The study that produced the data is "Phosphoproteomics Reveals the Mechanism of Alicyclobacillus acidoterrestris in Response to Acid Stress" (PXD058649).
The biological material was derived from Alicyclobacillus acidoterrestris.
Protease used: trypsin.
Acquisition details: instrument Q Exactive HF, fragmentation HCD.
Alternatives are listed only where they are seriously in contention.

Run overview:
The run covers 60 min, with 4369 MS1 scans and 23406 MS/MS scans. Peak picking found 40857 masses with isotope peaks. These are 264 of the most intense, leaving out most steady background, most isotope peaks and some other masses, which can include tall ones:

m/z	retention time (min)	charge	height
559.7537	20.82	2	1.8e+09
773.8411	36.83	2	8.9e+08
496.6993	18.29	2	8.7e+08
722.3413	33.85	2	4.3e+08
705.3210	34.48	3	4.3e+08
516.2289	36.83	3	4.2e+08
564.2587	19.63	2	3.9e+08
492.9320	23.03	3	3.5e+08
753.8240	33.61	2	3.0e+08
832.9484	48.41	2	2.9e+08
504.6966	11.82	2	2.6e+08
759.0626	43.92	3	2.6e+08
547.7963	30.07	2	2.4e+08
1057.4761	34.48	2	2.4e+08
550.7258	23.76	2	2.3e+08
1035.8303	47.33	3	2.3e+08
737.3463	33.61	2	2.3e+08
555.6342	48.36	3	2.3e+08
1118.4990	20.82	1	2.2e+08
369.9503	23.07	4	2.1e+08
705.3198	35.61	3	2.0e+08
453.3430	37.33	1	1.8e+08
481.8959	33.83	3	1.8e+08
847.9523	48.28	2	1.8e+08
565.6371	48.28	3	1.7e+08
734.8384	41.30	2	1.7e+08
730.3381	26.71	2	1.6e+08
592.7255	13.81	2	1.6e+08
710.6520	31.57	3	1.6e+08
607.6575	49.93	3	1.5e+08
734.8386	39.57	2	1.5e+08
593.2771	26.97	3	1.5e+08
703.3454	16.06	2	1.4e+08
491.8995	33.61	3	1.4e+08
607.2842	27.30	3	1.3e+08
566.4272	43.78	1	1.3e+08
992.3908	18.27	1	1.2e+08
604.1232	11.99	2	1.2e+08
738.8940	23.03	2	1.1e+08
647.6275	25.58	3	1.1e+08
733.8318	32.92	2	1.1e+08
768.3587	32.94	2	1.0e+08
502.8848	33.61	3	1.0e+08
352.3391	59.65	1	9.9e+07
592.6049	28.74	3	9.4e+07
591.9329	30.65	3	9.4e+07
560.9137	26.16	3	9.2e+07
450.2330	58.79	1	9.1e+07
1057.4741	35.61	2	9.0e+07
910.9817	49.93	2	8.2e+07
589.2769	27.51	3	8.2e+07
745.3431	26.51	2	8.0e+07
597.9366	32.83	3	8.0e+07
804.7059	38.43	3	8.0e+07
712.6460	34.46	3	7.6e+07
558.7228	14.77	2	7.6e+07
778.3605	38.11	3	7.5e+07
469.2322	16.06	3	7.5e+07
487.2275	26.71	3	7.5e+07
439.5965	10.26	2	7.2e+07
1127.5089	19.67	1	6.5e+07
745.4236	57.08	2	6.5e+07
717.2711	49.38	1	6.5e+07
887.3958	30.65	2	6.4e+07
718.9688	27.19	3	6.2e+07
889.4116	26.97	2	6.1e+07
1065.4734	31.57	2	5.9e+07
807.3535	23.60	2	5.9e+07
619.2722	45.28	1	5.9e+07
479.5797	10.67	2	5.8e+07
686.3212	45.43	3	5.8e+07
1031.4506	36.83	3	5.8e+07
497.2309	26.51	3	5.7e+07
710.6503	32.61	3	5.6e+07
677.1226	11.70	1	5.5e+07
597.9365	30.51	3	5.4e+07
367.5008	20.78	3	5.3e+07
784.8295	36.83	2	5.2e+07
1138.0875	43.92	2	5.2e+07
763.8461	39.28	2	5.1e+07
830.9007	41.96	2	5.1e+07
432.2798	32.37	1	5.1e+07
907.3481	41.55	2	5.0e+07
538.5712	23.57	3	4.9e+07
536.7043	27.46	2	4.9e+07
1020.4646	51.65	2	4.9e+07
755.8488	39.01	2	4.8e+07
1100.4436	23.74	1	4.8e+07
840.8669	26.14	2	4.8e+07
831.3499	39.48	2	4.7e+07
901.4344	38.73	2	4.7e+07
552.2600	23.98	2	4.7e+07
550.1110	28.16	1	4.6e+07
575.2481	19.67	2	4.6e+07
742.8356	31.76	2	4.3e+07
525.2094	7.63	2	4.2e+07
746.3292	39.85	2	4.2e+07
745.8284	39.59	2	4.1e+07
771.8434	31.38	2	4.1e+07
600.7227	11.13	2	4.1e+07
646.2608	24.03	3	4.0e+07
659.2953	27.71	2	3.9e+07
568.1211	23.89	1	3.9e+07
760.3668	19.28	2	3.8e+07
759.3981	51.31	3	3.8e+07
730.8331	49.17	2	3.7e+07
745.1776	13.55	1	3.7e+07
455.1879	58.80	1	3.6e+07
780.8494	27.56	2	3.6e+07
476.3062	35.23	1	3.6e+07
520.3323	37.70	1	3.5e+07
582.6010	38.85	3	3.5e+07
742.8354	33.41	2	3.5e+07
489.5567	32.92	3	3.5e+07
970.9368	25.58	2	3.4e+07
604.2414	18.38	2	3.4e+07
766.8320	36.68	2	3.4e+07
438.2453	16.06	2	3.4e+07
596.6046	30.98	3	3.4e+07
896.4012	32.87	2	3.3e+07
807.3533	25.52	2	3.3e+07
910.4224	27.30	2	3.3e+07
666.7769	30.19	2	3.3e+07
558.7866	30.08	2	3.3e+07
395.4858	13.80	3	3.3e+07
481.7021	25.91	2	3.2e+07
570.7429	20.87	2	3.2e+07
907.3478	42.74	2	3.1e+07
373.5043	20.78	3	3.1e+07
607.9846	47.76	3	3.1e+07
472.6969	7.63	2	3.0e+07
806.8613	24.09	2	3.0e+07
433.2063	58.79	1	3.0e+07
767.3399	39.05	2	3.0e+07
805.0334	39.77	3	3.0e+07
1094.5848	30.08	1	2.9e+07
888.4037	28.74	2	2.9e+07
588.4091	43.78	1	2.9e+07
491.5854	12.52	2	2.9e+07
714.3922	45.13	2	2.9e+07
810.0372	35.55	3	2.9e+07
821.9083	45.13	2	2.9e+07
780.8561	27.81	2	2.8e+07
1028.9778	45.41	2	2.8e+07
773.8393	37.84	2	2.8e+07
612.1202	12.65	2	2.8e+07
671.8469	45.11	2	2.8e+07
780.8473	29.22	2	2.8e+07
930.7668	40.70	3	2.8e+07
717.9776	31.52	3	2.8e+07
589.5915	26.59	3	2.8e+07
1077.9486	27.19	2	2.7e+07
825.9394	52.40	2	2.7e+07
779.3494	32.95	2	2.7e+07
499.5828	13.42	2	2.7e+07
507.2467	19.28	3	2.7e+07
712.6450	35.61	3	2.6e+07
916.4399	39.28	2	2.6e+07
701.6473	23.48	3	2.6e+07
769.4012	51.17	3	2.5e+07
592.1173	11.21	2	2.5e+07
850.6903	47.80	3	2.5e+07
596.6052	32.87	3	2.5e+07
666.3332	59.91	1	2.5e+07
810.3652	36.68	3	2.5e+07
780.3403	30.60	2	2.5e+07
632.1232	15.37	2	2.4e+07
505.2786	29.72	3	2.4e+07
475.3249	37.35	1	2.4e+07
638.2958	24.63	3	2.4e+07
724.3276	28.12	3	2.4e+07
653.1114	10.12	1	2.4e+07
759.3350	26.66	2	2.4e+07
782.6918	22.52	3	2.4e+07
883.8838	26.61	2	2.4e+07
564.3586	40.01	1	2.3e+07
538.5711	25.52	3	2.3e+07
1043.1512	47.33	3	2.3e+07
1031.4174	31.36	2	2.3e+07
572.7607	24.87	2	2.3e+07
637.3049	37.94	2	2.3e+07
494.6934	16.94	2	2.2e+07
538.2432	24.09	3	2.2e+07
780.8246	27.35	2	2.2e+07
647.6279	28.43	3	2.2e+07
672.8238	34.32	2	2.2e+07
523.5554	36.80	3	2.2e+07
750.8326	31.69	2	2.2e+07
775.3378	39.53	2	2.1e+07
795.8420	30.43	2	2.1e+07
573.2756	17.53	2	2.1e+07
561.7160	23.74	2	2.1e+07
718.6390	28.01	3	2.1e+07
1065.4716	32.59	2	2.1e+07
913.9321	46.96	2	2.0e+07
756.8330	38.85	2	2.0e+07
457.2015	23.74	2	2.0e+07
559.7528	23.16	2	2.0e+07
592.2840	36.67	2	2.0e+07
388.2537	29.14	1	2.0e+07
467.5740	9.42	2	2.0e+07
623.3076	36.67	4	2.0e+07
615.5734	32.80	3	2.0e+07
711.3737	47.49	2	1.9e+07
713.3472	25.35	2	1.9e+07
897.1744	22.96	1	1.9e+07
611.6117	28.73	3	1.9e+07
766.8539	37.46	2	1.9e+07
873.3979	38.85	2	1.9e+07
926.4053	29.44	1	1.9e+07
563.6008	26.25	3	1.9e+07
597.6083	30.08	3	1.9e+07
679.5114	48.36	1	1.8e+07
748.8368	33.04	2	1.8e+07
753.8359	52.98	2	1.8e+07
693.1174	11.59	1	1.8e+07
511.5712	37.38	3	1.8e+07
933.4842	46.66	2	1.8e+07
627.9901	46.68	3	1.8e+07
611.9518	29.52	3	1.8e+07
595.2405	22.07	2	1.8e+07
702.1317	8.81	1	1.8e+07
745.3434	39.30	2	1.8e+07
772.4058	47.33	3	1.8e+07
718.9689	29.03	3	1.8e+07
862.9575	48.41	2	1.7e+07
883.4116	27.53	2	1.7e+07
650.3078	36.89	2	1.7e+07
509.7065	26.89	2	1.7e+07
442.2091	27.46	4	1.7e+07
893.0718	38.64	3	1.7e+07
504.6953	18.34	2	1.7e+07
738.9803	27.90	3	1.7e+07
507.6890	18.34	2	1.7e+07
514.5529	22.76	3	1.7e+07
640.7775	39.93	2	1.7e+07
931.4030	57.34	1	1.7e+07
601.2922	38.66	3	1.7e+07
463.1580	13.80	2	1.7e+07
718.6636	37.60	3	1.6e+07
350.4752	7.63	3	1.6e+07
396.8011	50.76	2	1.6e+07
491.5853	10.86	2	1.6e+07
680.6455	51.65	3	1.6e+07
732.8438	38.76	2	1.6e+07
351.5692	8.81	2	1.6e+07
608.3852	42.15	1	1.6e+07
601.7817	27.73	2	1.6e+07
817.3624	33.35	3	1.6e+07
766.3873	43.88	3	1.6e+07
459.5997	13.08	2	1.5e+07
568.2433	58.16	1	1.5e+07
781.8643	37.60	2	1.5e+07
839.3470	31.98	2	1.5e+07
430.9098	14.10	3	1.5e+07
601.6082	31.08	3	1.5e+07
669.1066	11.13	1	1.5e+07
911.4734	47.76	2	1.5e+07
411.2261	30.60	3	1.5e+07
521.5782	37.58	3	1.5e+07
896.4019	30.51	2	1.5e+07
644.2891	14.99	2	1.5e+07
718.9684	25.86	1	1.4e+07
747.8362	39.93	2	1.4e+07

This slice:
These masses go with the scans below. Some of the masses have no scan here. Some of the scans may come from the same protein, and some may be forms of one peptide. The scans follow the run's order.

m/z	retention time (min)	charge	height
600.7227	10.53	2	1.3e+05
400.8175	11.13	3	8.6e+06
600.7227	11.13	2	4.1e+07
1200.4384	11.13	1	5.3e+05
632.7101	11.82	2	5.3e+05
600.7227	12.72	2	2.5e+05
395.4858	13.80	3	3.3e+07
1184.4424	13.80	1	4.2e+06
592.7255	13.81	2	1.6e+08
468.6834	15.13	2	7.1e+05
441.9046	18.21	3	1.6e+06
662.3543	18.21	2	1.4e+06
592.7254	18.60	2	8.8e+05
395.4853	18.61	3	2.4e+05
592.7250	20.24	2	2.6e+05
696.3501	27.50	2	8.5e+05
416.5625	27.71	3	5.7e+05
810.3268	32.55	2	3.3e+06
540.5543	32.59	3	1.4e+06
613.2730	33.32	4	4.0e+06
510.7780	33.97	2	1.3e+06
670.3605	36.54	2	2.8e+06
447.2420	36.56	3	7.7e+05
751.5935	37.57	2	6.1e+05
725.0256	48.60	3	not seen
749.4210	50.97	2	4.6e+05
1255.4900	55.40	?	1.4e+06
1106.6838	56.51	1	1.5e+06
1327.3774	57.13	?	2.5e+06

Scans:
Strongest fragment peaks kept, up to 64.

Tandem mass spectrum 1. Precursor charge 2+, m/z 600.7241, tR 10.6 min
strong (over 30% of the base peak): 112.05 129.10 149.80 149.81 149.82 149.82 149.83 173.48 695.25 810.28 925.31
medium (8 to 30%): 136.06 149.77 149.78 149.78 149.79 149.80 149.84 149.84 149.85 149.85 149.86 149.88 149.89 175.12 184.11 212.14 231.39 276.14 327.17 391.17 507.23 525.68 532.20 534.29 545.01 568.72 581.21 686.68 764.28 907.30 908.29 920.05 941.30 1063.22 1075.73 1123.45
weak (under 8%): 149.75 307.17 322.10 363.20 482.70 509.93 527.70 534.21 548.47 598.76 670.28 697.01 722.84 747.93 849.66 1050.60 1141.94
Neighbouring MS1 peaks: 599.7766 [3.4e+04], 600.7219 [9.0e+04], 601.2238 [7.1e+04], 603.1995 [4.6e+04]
What each peak is: 175.12 [y(1)+]; 581.21 [y(3)+]; 695.25 [y(4)+]; 810.28 [y(5)+]; 925.31 [y(6)+]; 276.14 [b(2)+]; 391.17 [b(3)+]; 907.30 [y(6)-H2O+]; 908.29 [y(6)-NH3+]; 212.14 [b(2)-CH4SO+]; 327.17 [b(3)-CH4SO+]; 568.72 [prec-CH4SO++]
Putative IDs:
#1 M[Oxidation]KDDNYY[Phospho]R | 0.60
#2 M[Oxidation]KDDNY[Phospho]YR | 0.35
Positional isomers that this scan does not fully resolve.
Protein: DUF1788 domain-containing protein (K1I37_02035, A0A9E6ZHA7)

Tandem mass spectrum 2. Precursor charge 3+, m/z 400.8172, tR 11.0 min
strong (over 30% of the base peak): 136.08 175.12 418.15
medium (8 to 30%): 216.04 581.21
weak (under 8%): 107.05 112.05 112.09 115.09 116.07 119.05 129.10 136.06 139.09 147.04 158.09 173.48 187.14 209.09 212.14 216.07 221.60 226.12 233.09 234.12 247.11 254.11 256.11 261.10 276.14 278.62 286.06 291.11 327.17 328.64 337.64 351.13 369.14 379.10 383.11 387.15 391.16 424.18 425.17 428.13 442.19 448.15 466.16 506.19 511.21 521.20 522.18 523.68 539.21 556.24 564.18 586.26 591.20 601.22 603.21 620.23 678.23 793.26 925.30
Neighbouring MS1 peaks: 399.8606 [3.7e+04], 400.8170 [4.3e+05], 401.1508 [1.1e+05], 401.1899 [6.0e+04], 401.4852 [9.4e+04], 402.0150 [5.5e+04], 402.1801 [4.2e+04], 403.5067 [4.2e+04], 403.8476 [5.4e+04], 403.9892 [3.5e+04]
What each peak is: 175.12 [y(1)+]; 418.15 [y(2)+]; 581.21 [y(3)+]; 291.11 [y(3)++]; 925.30 [y(6)+]; 276.14 [b(2)+]; 391.16 [b(3)+]; 506.19 [b(4)+]; 620.23 [b(5)+]; 158.09 [y(1)-NH3+]; 564.18 [y(3)-NH3+]; 678.23 [y(4)-NH3+]; 793.26 [y(5)-NH3+]; 212.14 [b(2)-CH4SO+]; 327.17 [b(3)-CH4SO+]; 442.19 [b(4)-CH4SO+]; 556.24 [b(5)-CH4SO+]; 603.21 [b(5)-NH3+]; 112.09 [imm. R-NH3]; 136.08 [imm. Y]; 216.04 [imm. Y(ph)]
Putative IDs:
#1 M[Oxidation]KDDNYY[Phospho]R | 0.95
Protein: DUF1788 domain-containing protein (K1I37_02035, A0A9E6ZHA7)

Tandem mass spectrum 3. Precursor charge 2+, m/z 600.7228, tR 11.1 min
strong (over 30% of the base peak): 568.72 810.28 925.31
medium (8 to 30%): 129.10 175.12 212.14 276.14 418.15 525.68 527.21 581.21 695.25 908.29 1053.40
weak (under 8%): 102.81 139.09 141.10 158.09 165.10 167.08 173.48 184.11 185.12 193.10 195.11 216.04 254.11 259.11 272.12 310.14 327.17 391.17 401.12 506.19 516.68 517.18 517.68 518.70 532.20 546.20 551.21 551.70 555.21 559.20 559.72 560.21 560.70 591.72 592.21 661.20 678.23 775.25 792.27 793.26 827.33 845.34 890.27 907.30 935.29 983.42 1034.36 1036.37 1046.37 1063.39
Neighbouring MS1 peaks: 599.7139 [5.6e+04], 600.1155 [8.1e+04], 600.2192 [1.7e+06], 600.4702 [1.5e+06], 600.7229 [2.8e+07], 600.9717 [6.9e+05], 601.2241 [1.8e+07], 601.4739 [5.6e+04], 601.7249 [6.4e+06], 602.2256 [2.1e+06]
The same neutral mass as scan 2, at another charge and at about the same time. Recurring here: scan 2's b(2)+, b(3)+, b(4)+, y(1)+, y(2)+, y(3)+ and y(6)+.
What each peak is: 175.12 [y(1)+]; 418.15 [y(2)+]; 581.21 [y(3)+]; 695.25 [y(4)+]; 810.28 [y(5)+]; 925.31 [y(6)+]; 1053.40 [y(7)+]; 527.21 [y(7)++]; 276.14 [b(2)+]; 391.17 [b(3)+]; 506.19 [b(4)+]; 158.09 [y(1)-NH3+]; 401.12 [y(2)-NH3+]; 678.23 [y(4)-NH3+]; 792.27 [y(5)-H2O+]; 793.26 [y(5)-NH3+]; 907.30 [y(6)-H2O+]; 908.29 [y(6)-NH3+]; 1036.37 [y(7)-NH3+]; 518.70 [y(7)-NH3++]; 212.14 [b(2)-CH4SO+]; 259.11 [b(2)-NH3+]; 327.17 [b(3)-CH4SO+]; 568.72 [prec-CH4SO++]; 591.72 [prec-H2O++]; 592.21 [prec-NH3++]; 216.04 [imm. Y(ph)]
Putative IDs:
#1 M[Oxidation]KDDNYY[Phospho]R | 0.98
Protein: DUF1788 domain-containing protein (K1I37_02035, A0A9E6ZHA7)

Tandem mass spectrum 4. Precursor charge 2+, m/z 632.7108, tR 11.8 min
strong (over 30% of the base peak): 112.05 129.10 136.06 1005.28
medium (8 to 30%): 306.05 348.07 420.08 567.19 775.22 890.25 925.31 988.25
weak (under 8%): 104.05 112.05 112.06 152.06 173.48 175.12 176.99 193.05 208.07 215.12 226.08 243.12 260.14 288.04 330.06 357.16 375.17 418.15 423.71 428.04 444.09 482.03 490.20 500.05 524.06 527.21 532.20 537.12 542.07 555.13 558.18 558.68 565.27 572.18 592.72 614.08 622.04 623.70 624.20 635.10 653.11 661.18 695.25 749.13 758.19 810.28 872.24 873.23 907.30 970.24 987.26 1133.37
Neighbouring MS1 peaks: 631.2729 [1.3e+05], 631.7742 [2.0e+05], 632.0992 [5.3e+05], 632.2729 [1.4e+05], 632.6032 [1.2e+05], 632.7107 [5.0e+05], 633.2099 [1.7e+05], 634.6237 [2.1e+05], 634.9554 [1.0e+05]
What each peak is: 175.12 [y(1)+]; 418.15 [y(2)+]; 661.18 [y(3)+]; 775.22 [y(4)+]; 890.25 [y(5)+]; 1005.28 [y(6)+]; 1133.37 [y(7)+]; 567.19 [y(7)++]; 260.14 [b(2)+]; 375.17 [b(3)+]; 490.20 [b(4)+]; 758.19 [y(4)-NH3+]; 872.24 [y(5)-H2O+]; 987.26 [y(6)-H2O+]; 988.25 [y(6)-NH3+]; 558.18 [y(7)-H2O++]; 558.68 [y(7)-NH3++]; 243.12 [b(2)-NH3+]; 357.16 [b(3)-H2O+]; 623.70 [prec-H2O++]; 624.20 [prec-NH3++]; 104.05 [imm. M]
Putative IDs:
#1 MKDDNY[Phospho]Y[Phospho]R | 0.99
Protein: DUF1788 domain-containing protein (K1I37_02035, A0A9E6ZHA7)

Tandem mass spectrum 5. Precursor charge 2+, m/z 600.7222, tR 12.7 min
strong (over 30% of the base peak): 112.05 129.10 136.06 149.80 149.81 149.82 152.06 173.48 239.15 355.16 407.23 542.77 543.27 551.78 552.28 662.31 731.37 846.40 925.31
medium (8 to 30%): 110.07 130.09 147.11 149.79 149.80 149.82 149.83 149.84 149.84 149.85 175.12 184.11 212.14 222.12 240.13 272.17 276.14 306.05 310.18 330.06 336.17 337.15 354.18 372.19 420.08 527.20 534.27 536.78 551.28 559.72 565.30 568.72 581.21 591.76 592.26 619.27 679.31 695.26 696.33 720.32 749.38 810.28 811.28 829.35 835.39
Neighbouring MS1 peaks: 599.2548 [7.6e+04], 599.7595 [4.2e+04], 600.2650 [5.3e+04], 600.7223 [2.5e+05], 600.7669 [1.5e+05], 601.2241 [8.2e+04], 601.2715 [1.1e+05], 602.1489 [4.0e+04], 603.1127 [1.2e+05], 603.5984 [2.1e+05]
The same neutral mass as scan 2, at another charge, but 2 min later. Shared peaks include scan 2's b(2)+, y(1)+, y(3)+ and y(6)+.
What each peak is: 175.12 [y(1)+]; 581.21 [y(3)+]; 695.26 [y(4)+]; 810.28 [y(5)+]; 925.31 [y(6)+]; 527.20 [y(7)++]; 276.14 [b(2)+]; 212.14 [b(2)-CH4SO+]; 568.72 [prec-CH4SO++]
Putative IDs:
#1 M[Oxidation]KDDNYY[Phospho]R | 0.55
#2 M[Oxidation]KDDNY[Phospho]YR | 0.35
Positional isomers that this scan does not fully resolve.
Protein: DUF1788 domain-containing protein (K1I37_02035, A0A9E6ZHA7)

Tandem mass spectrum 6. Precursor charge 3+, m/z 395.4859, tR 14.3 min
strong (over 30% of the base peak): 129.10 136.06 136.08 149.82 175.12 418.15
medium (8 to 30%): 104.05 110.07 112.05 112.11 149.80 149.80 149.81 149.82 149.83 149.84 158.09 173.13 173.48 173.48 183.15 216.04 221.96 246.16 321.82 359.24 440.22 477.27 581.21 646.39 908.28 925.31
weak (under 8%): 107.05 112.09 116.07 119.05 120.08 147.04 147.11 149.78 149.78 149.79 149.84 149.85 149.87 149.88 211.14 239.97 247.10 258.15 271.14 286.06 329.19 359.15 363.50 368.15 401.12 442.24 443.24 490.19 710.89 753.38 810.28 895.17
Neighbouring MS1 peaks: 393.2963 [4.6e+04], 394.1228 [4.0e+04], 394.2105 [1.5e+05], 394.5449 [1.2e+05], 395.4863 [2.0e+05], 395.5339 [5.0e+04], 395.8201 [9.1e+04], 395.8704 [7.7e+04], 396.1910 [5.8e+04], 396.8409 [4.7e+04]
Compared with scan 4, the neutral mass is about 79.97 Da lighter. The peaks in common include scan 4's b(4)+, y(1)+ and y(2)+. Shifted by that mass: that scan's y(3)+ to 581.21, y(5)+ to 810.28, y(6)+ to 925.31.
What each peak is: 175.12 [y(1)+]; 418.15 [y(2)+]; 581.21 [y(3)+]; 810.28 [y(5)+]; 925.31 [y(6)+]; 490.19 [b(4)+]; 158.09 [y(1)-NH3+]; 401.12 [y(2)-NH3+]; 908.28 [y(6)-NH3+]; 359.15 [KDD internal]; 104.05 [imm. M]; 112.09 [imm. R-NH3]; 136.08 [imm. Y]; 216.04 [imm. Y(ph)]
Putative IDs:
#1 MKDDNYY[Phospho]R | 0.98
Protein: DUF1788 domain-containing protein (K1I37_02035, A0A9E6ZHA7)

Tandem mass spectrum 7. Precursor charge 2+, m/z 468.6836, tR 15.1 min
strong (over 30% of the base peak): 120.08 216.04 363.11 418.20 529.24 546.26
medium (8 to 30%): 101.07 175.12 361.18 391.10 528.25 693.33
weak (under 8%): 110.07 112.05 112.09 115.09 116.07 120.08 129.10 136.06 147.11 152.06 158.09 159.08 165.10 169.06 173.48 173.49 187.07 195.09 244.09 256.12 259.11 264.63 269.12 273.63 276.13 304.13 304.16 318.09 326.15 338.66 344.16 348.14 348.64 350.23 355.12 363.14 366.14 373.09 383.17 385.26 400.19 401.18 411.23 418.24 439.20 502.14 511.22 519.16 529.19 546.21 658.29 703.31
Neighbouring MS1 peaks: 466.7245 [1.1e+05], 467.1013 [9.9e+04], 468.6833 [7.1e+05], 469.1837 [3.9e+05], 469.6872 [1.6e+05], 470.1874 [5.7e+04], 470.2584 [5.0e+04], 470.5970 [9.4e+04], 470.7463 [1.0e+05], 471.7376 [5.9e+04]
What each peak is: 175.12 [y(1)+]; 304.16 [y(2)+]; 361.18 [y(3)+]; 418.20 [y(4)+]; 546.26 [y(5)+]; 273.63 [y(5)++]; 693.33 [y(6)+]; 391.10 [b(2)+]; 519.16 [b(3)+]; 158.09 [y(1)-NH3+]; 344.16 [y(3)-NH3+]; 400.19 [y(4)-H2O+]; 401.18 [y(4)-NH3+]; 528.25 [y(5)-H2O+]; 529.24 [y(5)-NH3+]; 264.63 [y(5)-H2O++]; 338.66 [y(6)-NH3++]; 373.09 [b(2)-H2O+]; 502.14 [b(3)-NH3+]; 216.04 [a(1)+]; 363.11 [a(2)+]; 159.08 [GE-CO internal]; 169.06 [GE-H2O internal]; 187.07 [GE internal]; 244.09 [GGE internal]; 276.13 [FQ internal]; 101.07 [imm. Q]; 112.09 [imm. R-NH3]; 120.08 [imm. F]
Putative IDs:
#1 Y[Phospho]FQGGER | 0.99
Protein: Inosine-5'-monophosphate dehydrogenase (guaB, A0A9E6ZJ65)

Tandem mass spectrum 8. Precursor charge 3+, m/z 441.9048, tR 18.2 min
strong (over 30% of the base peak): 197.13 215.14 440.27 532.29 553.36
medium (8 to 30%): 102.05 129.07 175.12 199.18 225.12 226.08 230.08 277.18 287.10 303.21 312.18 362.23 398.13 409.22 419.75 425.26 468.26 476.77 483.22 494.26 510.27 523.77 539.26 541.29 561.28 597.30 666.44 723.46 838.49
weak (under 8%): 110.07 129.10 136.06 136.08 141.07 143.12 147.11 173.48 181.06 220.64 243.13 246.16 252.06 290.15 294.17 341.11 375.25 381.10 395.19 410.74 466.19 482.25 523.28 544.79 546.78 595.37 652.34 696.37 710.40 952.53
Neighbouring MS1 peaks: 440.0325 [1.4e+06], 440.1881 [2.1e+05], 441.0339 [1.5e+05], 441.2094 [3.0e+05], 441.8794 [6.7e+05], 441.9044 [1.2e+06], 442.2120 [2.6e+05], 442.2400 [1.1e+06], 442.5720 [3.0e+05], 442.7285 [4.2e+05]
What each peak is: 147.11 [y(1)+]; 303.21 [y(2)+]; 440.27 [y(3)+]; 220.64 [y(3)++]; 553.36 [y(4)+]; 277.18 [y(4)++]; 666.44 [y(5)+]; 723.46 [y(6)+]; 362.23 [y(6)++]; 838.49 [y(7)+]; 419.75 [y(7)++]; 952.53 [y(8)+]; 476.77 [y(8)++]; 541.29 [y(9)++]; 243.13 [b(2)+]; 129.10 [y(1)-H2O+]; 410.74 [y(7)-H2O++]; 468.26 [y(8)-NH3++]; 532.29 [y(9)-H2O++]; 225.12 [b(2)-H2O+]; 102.05 [a(1)+]; 215.14 [a(2)+]; 230.08 [ND internal]; 287.10 [NDG internal]; 294.17 [HR internal]; 110.07 [imm. H]
Putative IDs:
#1 ELENDGIIHRK | 0.99
Protein: Winged helix-turn-helix transcriptional regulator (K1I37_20290, A0A9E7CS20)

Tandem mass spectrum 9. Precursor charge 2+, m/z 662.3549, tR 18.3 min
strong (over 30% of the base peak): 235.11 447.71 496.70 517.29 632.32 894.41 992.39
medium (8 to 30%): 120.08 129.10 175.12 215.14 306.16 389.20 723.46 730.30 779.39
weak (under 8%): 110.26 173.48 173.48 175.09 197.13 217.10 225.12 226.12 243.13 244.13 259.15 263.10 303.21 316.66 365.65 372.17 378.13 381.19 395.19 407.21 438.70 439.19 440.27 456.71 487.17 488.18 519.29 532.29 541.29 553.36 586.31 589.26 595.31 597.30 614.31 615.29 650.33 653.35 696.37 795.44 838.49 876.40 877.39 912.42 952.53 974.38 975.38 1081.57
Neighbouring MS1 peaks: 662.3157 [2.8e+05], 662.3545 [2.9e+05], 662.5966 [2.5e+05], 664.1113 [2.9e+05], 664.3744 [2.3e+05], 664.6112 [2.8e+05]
The same neutral mass as scan 8, at another charge and at about the same time. Recurring here: scan 8's b(2)+, y(2)+, y(3)+, y(4)+, y(6)+, y(7)+, y(8)+ and y(9)++.
What each peak is: 303.21 [y(2)+]; 440.27 [y(3)+]; 553.36 [y(4)+]; 723.46 [y(6)+]; 838.49 [y(7)+]; 952.53 [y(8)+]; 1081.57 [y(9)+]; 541.29 [y(9)++]; 243.13 [b(2)+]; 129.10 [y(1)-H2O+]; 532.29 [y(9)-H2O++]; 225.12 [b(2)-H2O+]; 215.14 [a(2)+]; 653.35 [prec-H2O++]
Putative IDs:
#1 ELENDGIIHRK | 0.90
Protein: Winged helix-turn-helix transcriptional regulator (K1I37_20290, A0A9E7CS20)

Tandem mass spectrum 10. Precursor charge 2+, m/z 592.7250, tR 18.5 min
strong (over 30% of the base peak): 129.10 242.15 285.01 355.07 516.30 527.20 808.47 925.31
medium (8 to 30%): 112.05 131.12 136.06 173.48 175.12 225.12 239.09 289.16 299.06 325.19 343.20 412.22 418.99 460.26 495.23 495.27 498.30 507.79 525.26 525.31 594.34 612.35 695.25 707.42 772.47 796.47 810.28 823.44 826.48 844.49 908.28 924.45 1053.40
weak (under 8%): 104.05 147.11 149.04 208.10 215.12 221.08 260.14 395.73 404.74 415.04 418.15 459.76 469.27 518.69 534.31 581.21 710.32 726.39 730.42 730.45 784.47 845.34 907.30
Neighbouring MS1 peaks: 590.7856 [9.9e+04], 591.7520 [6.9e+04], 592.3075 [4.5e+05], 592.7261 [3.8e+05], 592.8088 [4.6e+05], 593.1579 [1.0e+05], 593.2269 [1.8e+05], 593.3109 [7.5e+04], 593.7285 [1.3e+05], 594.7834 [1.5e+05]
Same neutral mass as scan 6, at another charge, but 4 min later. The peaks in common include that scan's y(1)+, y(2)+, y(3)+, y(5)+ and y(6)+.
What each peak is: 175.12 [y(1)+]; 418.15 [y(2)+]; 581.21 [y(3)+]; 695.25 [y(4)+]; 810.28 [y(5)+]; 925.31 [y(6)+]; 1053.40 [y(7)+]; 527.20 [y(7)++]; 260.14 [b(2)+]; 907.30 [y(6)-H2O+]; 908.28 [y(6)-NH3+]; 518.69 [y(7)-NH3++]; 104.05 [imm. M]
Putative IDs:
#1 MKDDNYY[Phospho]R | 0.90
#2 MKDDNY[Phospho]YR | 0.05
Positional isomers that this scan does not fully resolve.
Protein: DUF1788 domain-containing protein (K1I37_02035, A0A9E6ZHA7)

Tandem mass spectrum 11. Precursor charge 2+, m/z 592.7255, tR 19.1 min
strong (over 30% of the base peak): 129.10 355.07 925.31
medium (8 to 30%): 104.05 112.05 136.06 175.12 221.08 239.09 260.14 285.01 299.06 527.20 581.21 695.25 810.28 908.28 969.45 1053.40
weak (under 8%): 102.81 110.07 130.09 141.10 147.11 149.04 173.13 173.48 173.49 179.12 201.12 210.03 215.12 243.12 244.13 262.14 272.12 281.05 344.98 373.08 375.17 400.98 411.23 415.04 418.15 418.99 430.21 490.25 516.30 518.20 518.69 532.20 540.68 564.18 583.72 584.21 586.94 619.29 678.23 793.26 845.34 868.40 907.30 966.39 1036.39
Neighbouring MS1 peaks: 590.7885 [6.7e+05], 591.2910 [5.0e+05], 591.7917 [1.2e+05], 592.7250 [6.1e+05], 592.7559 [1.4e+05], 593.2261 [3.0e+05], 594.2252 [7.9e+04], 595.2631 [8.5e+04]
The same neutral mass as scan 6, in a different charge state, but 5 min later. The peaks in common include scan 6's y(1)+, y(2)+, y(3)+, y(5)+ and y(6)+.
What each peak is: 175.12 [y(1)+]; 418.15 [y(2)+]; 581.21 [y(3)+]; 695.25 [y(4)+]; 810.28 [y(5)+]; 925.31 [y(6)+]; 1053.40 [y(7)+]; 527.20 [y(7)++]; 260.14 [b(2)+]; 375.17 [b(3)+]; 564.18 [y(3)-NH3+]; 678.23 [y(4)-NH3+]; 793.26 [y(5)-NH3+]; 907.30 [y(6)-H2O+]; 908.28 [y(6)-NH3+]; 518.20 [y(7)-H2O++]; 518.69 [y(7)-NH3++]; 243.12 [b(2)-NH3+]; 583.72 [prec-H2O++]; 584.21 [prec-NH3++]; 244.13 [KD internal]; 104.05 [imm. M]
Putative IDs:
#1 MKDDNYY[Phospho]R | 0.95
Protein: DUF1788 domain-containing protein (K1I37_02035, A0A9E6ZHA7)

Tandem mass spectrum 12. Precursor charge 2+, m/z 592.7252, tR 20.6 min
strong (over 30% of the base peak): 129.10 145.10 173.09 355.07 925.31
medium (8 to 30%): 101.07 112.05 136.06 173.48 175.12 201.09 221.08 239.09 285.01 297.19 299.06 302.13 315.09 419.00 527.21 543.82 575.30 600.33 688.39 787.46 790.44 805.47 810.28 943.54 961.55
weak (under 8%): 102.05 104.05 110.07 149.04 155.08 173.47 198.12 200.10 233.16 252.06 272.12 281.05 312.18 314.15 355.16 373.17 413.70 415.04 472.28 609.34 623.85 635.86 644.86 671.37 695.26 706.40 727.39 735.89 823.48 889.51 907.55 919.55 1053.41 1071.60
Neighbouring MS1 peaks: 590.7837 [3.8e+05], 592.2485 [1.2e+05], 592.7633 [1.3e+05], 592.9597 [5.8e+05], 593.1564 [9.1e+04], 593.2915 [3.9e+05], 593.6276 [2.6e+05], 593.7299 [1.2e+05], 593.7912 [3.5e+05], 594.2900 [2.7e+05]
What each peak is: 175.12 [y(1)+]; 695.26 [y(4)+]; 810.28 [y(5)+]; 925.31 [y(6)+]; 1053.41 [y(7)+]; 527.21 [y(7)++]; 104.05 [imm. M]
Putative IDs:
#1 MKDDNY[Phospho]YR | 0.45
#2 MKDDNYY[Phospho]R | 0.40
Positional isomers that this scan does not fully resolve.
Protein: DUF1788 domain-containing protein (K1I37_02035, A0A9E6ZHA7)

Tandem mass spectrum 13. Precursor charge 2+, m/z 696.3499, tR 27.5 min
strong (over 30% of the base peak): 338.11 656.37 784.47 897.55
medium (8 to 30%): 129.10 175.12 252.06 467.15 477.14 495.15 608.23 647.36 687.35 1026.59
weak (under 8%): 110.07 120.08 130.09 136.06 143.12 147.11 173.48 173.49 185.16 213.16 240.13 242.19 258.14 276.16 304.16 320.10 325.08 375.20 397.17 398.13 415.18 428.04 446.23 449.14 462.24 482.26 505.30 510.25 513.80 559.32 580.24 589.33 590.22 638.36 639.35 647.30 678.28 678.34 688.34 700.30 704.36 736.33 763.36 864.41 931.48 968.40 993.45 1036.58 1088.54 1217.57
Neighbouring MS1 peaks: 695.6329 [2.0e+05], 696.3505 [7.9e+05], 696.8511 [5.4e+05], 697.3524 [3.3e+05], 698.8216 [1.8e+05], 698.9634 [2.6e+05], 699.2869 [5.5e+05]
What each peak is: 175.12 [y(1)+]; 304.16 [y(2)+]; 375.20 [y(3)+]; 446.23 [y(4)+]; 559.32 [y(5)+]; 1088.54 [b(11)+]; 1217.57 [b(12)+]; 687.35 [prec-H2O++]; 120.08 [imm. F]
Putative IDs:
#1 SFPSSVNNIAAER | 0.40
Protein: DUF4238 domain-containing protein (K1I37_02010, T0BKG8), if the peptide is right

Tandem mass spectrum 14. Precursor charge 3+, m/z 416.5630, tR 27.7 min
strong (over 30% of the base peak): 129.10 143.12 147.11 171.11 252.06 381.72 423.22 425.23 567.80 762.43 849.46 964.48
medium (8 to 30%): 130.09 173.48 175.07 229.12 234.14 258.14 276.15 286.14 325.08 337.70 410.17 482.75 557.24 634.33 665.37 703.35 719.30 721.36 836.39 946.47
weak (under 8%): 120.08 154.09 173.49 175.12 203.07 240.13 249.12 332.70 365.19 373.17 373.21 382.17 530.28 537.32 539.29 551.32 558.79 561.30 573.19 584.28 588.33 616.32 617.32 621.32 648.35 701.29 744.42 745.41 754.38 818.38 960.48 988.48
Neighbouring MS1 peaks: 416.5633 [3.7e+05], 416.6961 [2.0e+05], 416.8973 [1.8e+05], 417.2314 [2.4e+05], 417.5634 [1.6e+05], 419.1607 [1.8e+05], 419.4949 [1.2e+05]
What each peak is: 147.11 [y(1)+]; 234.14 [y(2)+]; 537.32 [y(4)+]; 665.37 [y(5)+]; 762.43 [y(6)+]; 381.72 [y(6)++]; 849.46 [y(7)+]; 425.23 [y(7)++]; 964.48 [y(8)+]; 482.75 [y(8)++]; 539.29 [y(9)++]; 567.80 [y(10)++]; 171.11 [b(2)+]; 129.10 [y(1)-H2O+]; 130.09 [y(1)-NH3+]; 648.35 [y(5)-NH3+]; 744.42 [y(6)-H2O+]; 373.21 [y(6)-NH3++]; 946.47 [y(8)-H2O+]; 530.28 [y(9)-H2O++]; 558.79 [y(10)-H2O++]; 143.12 [a(2)+]; 175.07 [DS-CO internal]; 203.07 [DS internal]; 229.12 [LD internal]; 286.14 [GLD internal]; 373.17 [GLDS internal]; 616.32 [PQRFS internal]; 120.08 [imm. F]
Putative IDs:
#1 IGLDSPQRFSK | 0.99
Protein: Winged helix-turn-helix transcriptional regulator (K1I37_20290, A0A9E7CS20)

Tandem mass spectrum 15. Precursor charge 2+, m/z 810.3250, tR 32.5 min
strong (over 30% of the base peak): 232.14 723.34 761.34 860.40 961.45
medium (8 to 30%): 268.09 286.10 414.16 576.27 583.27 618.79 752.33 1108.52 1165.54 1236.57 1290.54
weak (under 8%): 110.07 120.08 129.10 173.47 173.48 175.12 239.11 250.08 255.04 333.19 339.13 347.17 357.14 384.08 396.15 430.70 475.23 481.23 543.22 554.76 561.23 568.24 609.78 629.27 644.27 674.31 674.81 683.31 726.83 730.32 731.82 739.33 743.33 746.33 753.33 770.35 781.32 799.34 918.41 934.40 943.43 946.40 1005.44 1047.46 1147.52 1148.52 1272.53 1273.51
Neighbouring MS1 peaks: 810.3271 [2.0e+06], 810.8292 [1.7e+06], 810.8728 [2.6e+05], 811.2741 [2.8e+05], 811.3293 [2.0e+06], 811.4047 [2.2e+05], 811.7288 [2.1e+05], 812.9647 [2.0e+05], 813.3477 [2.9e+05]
What each peak is: 175.12 [y(1)+]; 232.14 [y(2)+]; 347.17 [y(3)+]; 475.23 [y(4)+]; 576.27 [y(5)+]; 723.34 [y(6)+]; 860.40 [y(7)+]; 430.70 [y(7)++]; 961.45 [y(8)+]; 481.23 [y(8)++]; 1108.52 [y(9)+]; 554.76 [y(9)++]; 1165.54 [y(10)+]; 583.27 [y(10)++]; 1236.57 [y(11)+]; 618.79 [y(11)++]; 683.31 [y(12)++]; 726.83 [y(13)++]; 255.04 [b(2)+]; 384.08 [b(3)+]; 943.43 [y(8)-H2O+]; 1147.52 [y(10)-H2O+]; 1148.52 [y(10)-NH3+]; 609.78 [y(11)-H2O++]; 674.31 [y(12)-H2O++]; 674.81 [y(12)-NH3++]; 286.10 [b(3)-H3PO4+]; 357.14 [b(4)-H3PO4+]; 414.16 [b(5)-H3PO4+]; 561.23 [b(6)-H3PO4+]; 799.34 [b(8)-H3PO4+]; 946.40 [b(9)-H3PO4+]; 1047.46 [b(10)-H3PO4+]; 1290.54 [b(12)-H3PO4+]; 761.34 [prec-H3PO4++]; 239.11 [TH internal]; 110.07 [imm. H]; 120.08 [imm. F]
Putative IDs:
#1 S[Phospho]SEAGFTHFTQDGR | 0.75
#2 SS[Phospho]EAGFTHFTQDGR | 0.25
Positional isomers that this scan does not fully resolve.
Protein: Cyclic pyranopterin monophosphate synthase (moaC, T0C7I1)

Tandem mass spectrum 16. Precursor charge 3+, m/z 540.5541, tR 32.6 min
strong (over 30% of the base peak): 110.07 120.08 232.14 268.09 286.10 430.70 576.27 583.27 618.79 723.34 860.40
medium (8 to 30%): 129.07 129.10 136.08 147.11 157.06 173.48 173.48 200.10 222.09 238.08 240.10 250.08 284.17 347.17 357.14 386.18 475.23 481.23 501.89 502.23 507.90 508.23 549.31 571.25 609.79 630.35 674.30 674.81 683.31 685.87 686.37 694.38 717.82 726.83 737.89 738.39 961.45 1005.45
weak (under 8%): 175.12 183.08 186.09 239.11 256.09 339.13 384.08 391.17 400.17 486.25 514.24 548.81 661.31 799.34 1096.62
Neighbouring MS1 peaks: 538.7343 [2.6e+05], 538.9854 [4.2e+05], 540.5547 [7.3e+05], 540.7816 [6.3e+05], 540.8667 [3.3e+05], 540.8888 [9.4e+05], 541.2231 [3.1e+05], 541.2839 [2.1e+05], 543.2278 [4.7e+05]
What each peak is: 175.12 [y(1)+]; 232.14 [y(2)+]; 347.17 [y(3)+]; 475.23 [y(4)+]; 576.27 [y(5)+]; 723.34 [y(6)+]; 860.40 [y(7)+]; 430.70 [y(7)++]; 961.45 [y(8)+]; 481.23 [y(8)++]; 583.27 [y(10)++]; 618.79 [y(11)++]; 683.31 [y(12)++]; 726.83 [y(13)++]; 384.08 [b(3)+]; 609.79 [y(11)-H2O++]; 674.30 [y(12)-H2O++]; 717.82 [y(13)-H2O++]; 157.06 [b(2)-H3PO4+]; 286.10 [b(3)-H3PO4+]; 357.14 [b(4)-H3PO4+]; 799.34 [b(8)-H3PO4+]; 400.17 [b(8)-H3PO4++]; 507.90 [prec-H3PO4+++]; 129.07 [AG internal]; 239.11 [TH internal]; 514.24 [HFTQ internal]; 110.07 [imm. H]; 120.08 [imm. F]; 508.23 [prec-H3PO4+++ M+1]; 674.81 [y(12)-H2O++ M+1]
Putative IDs:
#1 S[Phospho]SEAGFTHFTQDGR | 0.70
#2 SS[Phospho]EAGFTHFTQDGR | 0.30
Positional isomers that this scan does not fully resolve.
Protein: Cyclic pyranopterin monophosphate synthase (moaC, T0C7I1)

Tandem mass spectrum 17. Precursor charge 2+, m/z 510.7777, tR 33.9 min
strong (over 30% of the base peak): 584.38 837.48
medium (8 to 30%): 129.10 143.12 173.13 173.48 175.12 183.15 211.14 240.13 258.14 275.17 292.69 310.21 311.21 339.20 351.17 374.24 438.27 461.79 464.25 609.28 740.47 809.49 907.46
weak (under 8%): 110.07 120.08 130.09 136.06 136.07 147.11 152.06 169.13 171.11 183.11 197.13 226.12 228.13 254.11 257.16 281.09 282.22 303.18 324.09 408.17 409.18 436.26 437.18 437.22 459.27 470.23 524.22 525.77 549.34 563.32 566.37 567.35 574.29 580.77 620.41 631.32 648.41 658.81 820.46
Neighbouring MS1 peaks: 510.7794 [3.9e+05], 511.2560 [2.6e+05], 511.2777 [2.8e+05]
What each peak is: 147.11 [y(1)+]; 275.17 [y(2)+]; 374.24 [y(3)+]; 584.38 [y(5)+]; 292.69 [y(5)++]; 740.47 [y(7)+]; 907.46 [y(8)+]; 281.09 [b(2)+]; 437.18 [b(4)+]; 129.10 [y(1)-H2O+]; 130.09 [y(1)-NH3+]; 257.16 [y(2)-H2O+]; 258.14 [y(2)-NH3+]; 567.35 [y(5)-NH3+]; 809.49 [y(8)-H3PO4+]; 183.11 [b(2)-H3PO4+]; 240.13 [b(3)-H3PO4+]; 339.20 [b(4)-H3PO4+]; 436.26 [b(5)-H3PO4+]; 549.34 [b(6)-H3PO4+]; 648.41 [b(7)-H3PO4+]; 409.18 [a(4)+]; 461.79 [prec-H3PO4++]; 169.13 [VP-CO internal]; 183.15 [PI-CO internal]; 197.13 [VP internal]; 211.14 [PI internal]; 228.13 [VQ internal]; 310.21 [VPI internal]; 324.09 [S[Phospho]GV internal]; 438.27 [PIVQ internal]
Putative IDs:
#1 IS[Phospho]GVPIVQK | 0.99
Protein: Inosine-5'-monophosphate dehydrogenase (guaB, A0A9E6ZJ65)

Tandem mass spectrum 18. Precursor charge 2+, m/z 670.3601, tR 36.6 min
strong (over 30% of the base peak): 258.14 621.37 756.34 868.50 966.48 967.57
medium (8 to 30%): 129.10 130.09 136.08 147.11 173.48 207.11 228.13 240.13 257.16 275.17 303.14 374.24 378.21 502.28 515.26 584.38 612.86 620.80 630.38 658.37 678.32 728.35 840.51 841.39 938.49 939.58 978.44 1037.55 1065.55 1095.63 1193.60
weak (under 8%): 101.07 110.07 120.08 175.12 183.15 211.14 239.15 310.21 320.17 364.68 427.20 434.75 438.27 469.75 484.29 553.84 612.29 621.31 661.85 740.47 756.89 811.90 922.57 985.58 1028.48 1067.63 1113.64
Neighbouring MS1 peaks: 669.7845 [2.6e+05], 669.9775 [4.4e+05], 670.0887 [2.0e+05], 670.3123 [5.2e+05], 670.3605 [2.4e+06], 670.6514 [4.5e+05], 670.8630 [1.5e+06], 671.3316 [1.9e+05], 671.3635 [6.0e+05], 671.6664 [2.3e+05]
Against scan 17, the neutral mass is about 319.16 Da heavier. Recurring here: scan 17's y(1)+, y(2)+, y(3)+, y(5)+ and y(7)+. Moved by the same mass: scan 17's b(4)+ to 756.34 (b(6)+ here).
What each peak is: 147.11 [y(1)+]; 275.17 [y(2)+]; 374.24 [y(3)+]; 584.38 [y(5)+]; 740.47 [y(7)+]; 320.17 [b(2)+]; 756.34 [b(6)+]; 427.20 [b(7)++]; 966.48 [b(8)+]; 1065.55 [b(9)+]; 1193.60 [b(10)+]; 129.10 [y(1)-H2O+]; 130.09 [y(1)-NH3+]; 257.16 [y(2)-H2O+]; 258.14 [y(2)-NH3+]; 922.57 [y(9)-H3PO4+]; 303.14 [b(2)-NH3+]; 502.28 [b(4)-H3PO4+]; 658.37 [b(6)-H3PO4+]; 378.21 [b(7)-H3PO4++]; 868.50 [b(8)-H3PO4+]; 434.75 [b(8)-H3PO4++]; 967.57 [b(9)-H3PO4+]; 484.29 [b(9)-H3PO4++]; 1095.63 [b(10)-H3PO4+]; 728.35 [a(6)+]; 938.49 [a(8)+]; 1037.55 [a(9)+]; 621.37 [prec-H3PO4++]; 661.85 [prec-NH3++]; 183.15 [PI-CO internal]; 211.14 [PI internal]; 228.13 [VQ internal]; 310.21 [VPI internal]; 438.27 [PIVQ internal]; 101.07 [imm. Q]; 136.08 [imm. Y]
Putative IDs:
#1 YRIS[Phospho]GVPIVQK | 0.99
Protein: Inosine-5'-monophosphate dehydrogenase (guaB, A0A9E6ZJ65)

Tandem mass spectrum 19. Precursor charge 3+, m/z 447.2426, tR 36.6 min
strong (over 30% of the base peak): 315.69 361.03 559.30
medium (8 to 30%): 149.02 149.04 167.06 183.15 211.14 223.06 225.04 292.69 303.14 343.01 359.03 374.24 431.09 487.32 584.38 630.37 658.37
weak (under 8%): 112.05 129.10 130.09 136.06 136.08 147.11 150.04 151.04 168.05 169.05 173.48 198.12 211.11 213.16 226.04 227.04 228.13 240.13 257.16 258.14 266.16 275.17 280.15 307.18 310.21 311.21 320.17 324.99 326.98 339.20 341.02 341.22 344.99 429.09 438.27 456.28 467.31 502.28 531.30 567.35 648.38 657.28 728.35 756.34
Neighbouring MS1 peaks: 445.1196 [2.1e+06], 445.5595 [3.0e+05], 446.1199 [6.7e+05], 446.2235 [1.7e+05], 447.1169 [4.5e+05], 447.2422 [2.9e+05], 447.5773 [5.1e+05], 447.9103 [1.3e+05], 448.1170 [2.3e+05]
The same neutral mass as scan 18, in a different charge state and at about the same time. Recurring here: that scan's b(2)+, b(6)+, y(1)+, y(2)+, y(3)+ and y(5)+.
What each peak is: 147.11 [y(1)+]; 275.17 [y(2)+]; 374.24 [y(3)+]; 487.32 [y(4)+]; 584.38 [y(5)+]; 292.69 [y(5)++]; 320.17 [b(2)+]; 657.28 [b(5)+]; 756.34 [b(6)+]; 129.10 [y(1)-H2O+]; 130.09 [y(1)-NH3+]; 257.16 [y(2)-H2O+]; 258.14 [y(2)-NH3+]; 567.35 [y(5)-NH3+]; 303.14 [b(2)-NH3+]; 502.28 [b(4)-H3PO4+]; 559.30 [b(5)-H3PO4+]; 280.15 [b(5)-H3PO4++]; 658.37 [b(6)-H3PO4+]; 728.35 [a(6)+]; 310.21 [VPI internal]; 341.22 [IVQ internal]; 438.27 [PIVQ internal]; 136.08 [imm. Y]
Putative IDs:
#1 YRIS[Phospho]GVPIVQK | 0.99
Protein: Inosine-5'-monophosphate dehydrogenase (guaB, A0A9E6ZJ65)

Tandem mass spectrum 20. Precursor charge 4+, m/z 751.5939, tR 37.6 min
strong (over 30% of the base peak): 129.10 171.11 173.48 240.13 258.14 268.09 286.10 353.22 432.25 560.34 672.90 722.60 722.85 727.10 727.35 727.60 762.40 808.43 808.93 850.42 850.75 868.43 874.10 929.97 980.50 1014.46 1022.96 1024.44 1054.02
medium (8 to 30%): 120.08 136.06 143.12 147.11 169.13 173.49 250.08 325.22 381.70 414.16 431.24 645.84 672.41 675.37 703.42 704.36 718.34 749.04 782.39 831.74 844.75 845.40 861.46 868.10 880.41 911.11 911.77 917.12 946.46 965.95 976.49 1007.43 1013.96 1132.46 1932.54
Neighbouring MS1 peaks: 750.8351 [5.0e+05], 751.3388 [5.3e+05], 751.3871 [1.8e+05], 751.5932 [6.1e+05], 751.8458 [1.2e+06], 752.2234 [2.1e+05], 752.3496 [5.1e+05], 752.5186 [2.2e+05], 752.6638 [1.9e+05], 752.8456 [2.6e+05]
What each peak is: 147.11 [y(1)+]; 432.25 [y(4)+]; 560.34 [y(5)+]; 675.37 [y(6)+]; 762.40 [y(7)+]; 381.70 [y(7)++]; 861.46 [y(8)+]; 431.24 [y(8)++]; 976.49 [y(9)+]; 808.43 [y(15)++]; 929.97 [y(17)++]; 980.50 [y(18)++]; 1054.02 [y(19)++]; 782.39 [y(21)+++]; 850.42 [y(23)+++]; 874.10 [y(24)+++]; 917.12 [y(25)+++]; 129.10 [y(1)-H2O+]; 286.10 [b(3)-H3PO4+]; 414.16 [b(5)-H3PO4+]; 1022.96 [b(19)-H3PO4++]; 727.10 [prec-H3PO4++++]; 120.08 [imm. F]; 727.35 [prec-H3PO4++++ M+1]; 727.60 [prec-H3PO4++++ M+2]; 808.93 [y(15)++ M+1]; 850.75 [y(23)+++ M+1]
Putative IDs:
#1 S[Phospho]SEAGFTHFTQDGRPVMVDVSDKPSTK | 0.55
#2 SS[Phospho]EAGFTHFTQDGRPVMVDVSDKPSTK | 0.40
Positional isomers that this scan does not fully resolve.
Protein: Cyclic pyranopterin monophosphate synthase (moaC, T0C7I1)

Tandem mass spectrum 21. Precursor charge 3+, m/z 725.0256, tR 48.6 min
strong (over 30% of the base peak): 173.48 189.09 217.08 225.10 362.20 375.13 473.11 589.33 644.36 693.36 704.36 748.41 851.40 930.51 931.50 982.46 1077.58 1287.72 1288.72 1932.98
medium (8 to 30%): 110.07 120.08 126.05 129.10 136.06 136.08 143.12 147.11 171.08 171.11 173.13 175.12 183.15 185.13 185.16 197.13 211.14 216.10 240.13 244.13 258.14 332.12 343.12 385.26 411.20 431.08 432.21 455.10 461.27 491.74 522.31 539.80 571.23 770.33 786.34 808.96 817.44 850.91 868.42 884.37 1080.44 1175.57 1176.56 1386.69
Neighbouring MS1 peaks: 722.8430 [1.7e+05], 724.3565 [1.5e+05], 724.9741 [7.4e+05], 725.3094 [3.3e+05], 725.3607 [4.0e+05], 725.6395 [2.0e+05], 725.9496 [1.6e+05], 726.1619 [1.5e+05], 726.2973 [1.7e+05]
What each peak is: 175.12 [y(1)+]; 385.26 [y(3)+]; 522.31 [y(4)+]; 748.41 [y(6)+]; 1175.57 [y(9)+]; 693.36 [y(11)++]; 217.08 [b(2)+]; 817.44 [y(7)-H3PO4+]; 930.51 [y(8)-H3PO4+]; 1077.58 [y(9)-H3PO4+]; 1287.72 [y(11)-H3PO4+]; 644.36 [y(11)-H3PO4++]; 343.12 [b(4)-H2O+]; 189.09 [a(2)+]; 244.13 [SGV internal]; 110.07 [imm. H]; 120.08 [imm. F]; 1176.56 [y(9)+ M+1]; 1288.72 [y(11)-H3PO4+ M+1]
Putative IDs:
#1 SESGVITNPIFLS[Phospho]PEHPIR | 0.99
Protein: Inosine-5'-monophosphate dehydrogenase (guaB, A0A9E6ZJ65)

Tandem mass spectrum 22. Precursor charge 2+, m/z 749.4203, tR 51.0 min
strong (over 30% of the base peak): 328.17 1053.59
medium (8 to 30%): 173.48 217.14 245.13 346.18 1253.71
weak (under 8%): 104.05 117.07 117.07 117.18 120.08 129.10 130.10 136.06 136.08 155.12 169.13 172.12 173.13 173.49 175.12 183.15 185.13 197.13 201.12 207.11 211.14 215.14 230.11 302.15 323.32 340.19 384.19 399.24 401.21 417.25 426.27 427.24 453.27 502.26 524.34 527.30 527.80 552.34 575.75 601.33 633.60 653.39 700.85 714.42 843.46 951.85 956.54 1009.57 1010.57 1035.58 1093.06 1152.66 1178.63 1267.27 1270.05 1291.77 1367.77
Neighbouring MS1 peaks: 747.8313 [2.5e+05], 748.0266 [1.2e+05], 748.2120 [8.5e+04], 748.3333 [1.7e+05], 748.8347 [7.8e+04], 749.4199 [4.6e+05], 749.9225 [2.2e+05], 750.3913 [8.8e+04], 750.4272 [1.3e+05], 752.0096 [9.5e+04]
What each peak is: 175.12 [y(1)+]; 401.21 [y(3)+]; 502.26 [y(4)+]; 601.33 [y(5)+]; 714.42 [y(6)+]; 843.46 [y(7)+]; 956.54 [y(8)+]; 1053.59 [y(9)+]; 527.30 [y(9)++]; 1152.66 [y(10)+]; 1253.71 [y(11)+]; 245.13 [b(2)+]; 346.18 [b(3)+]; 384.19 [y(3)-NH3+]; 1035.58 [y(9)-H2O+]; 328.17 [b(3)-H2O+]; 427.24 [b(4)-H2O+]; 217.14 [a(2)+]; 169.13 [VP-CO internal]; 173.13 [TV-CO internal]; 183.15 [PL-CO internal]; 197.13 [VP internal]; 201.12 [TV internal]; 211.14 [PL internal]; 215.14 [LT internal]; 340.19 [PLE internal]; 453.27 [PLEI internal]; 552.34 [PLEIV internal]; 653.39 [PLEIVT internal]; 104.05 [imm. M]; 527.80 [y(9)++ M+1]
Putative IDs:
#1 MLTVPLEIVTPER | 0.99
Protein: ATP synthase epsilon chain (atpC, A0A9E7CZZ5)

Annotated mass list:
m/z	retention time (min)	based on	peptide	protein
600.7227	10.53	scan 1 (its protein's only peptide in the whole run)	M[Oxidation]KDDNYY[Phospho]R (site uncertain)	DUF1788 domain-containing protein (A0A9E6ZHA7) (rests on one peptide)
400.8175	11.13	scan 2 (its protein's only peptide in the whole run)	M[Oxidation]KDDNYY[Phospho]R	DUF1788 domain-containing protein (A0A9E6ZHA7) (rests on one peptide)
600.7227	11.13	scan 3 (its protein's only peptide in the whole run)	M[Oxidation]KDDNYY[Phospho]R	DUF1788 domain-containing protein (A0A9E6ZHA7) (rests on one peptide)
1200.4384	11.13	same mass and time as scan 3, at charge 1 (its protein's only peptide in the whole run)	M[Oxidation]KDDNYY[Phospho]R	DUF1788 domain-containing protein (A0A9E6ZHA7) (rests on one peptide)
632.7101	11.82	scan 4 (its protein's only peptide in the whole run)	MKDDNY[Phospho]Y[Phospho]R	DUF1788 domain-containing protein (A0A9E6ZHA7) (rests on one peptide)
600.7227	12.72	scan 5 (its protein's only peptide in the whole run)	M[Oxidation]KDDNYY[Phospho]R (site uncertain)	DUF1788 domain-containing protein (A0A9E6ZHA7) (rests on one peptide)
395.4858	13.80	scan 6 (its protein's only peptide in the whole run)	MKDDNYY[Phospho]R	DUF1788 domain-containing protein (A0A9E6ZHA7) (rests on one peptide)
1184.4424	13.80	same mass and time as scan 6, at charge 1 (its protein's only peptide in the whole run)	MKDDNYY[Phospho]R	DUF1788 domain-containing protein (A0A9E6ZHA7) (rests on one peptide)
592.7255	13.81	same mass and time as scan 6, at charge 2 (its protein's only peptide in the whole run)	MKDDNYY[Phospho]R	DUF1788 domain-containing protein (A0A9E6ZHA7) (rests on one peptide)
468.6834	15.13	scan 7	Y[Phospho]FQGGER	guaB
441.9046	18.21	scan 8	ELENDGIIHRK	Winged helix-turn-helix transcriptional regulator (A0A9E7CS20)
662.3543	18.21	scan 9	ELENDGIIHRK	Winged helix-turn-helix transcriptional regulator (A0A9E7CS20)
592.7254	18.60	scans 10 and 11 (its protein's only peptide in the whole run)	MKDDNYY[Phospho]R	DUF1788 domain-containing protein (A0A9E6ZHA7) (rests on one peptide)
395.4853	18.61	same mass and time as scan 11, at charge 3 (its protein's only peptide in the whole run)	MKDDNYY[Phospho]R	DUF1788 domain-containing protein (A0A9E6ZHA7) (rests on one peptide)
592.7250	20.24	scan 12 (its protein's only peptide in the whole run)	MKDDNY[Phospho]YR (site uncertain)	DUF1788 domain-containing protein (A0A9E6ZHA7) (rests on one peptide)
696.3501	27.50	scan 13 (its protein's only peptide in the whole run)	SFPSSVNNIAAER (only a guess)	DUF4238 domain-containing protein (T0BKG8), if the peptide is right (rests on one peptide)
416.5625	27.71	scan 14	IGLDSPQRFSK	Winged helix-turn-helix transcriptional regulator (A0A9E7CS20)
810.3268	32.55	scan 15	S[Phospho]SEAGFTHFTQDGR (site uncertain)	moaC
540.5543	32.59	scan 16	S[Phospho]SEAGFTHFTQDGR (site uncertain)	moaC
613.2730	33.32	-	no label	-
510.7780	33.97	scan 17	IS[Phospho]GVPIVQK	guaB
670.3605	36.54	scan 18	YRIS[Phospho]GVPIVQK	guaB
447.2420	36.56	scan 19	YRIS[Phospho]GVPIVQK	guaB
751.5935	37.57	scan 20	S[Phospho]SEAGFTHFTQDGRPVMVDVSDKPSTK (site uncertain)	moaC
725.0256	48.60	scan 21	SESGVITNPIFLS[Phospho]PEHPIR	guaB
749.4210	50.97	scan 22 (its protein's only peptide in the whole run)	MLTVPLEIVTPER	atpC (rests on one peptide)
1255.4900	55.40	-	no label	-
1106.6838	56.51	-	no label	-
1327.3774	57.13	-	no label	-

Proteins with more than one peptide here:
- Scans 7, 17, 18, 19 and 21: 4 peptides of Inosine-5'-monophosphate dehydrogenase (guaB, A0A9E6ZJ65). These scans cover residues 84-102, 111-121 and 397-403 of its 485 residues.
- Scans 8, 9 and 14: 2 peptides of Winged helix-turn-helix transcriptional regulator (K1I37_20290, A0A9E7CS20). These scans cover residues 31-41 and 60-70 of its 121 residues.
- Scans 15, 16 and 20: 2 peptides of Cyclic pyranopterin monophosphate synthase (moaC, T0C7I1). These scans cover residues 2-28 of its 171 residues.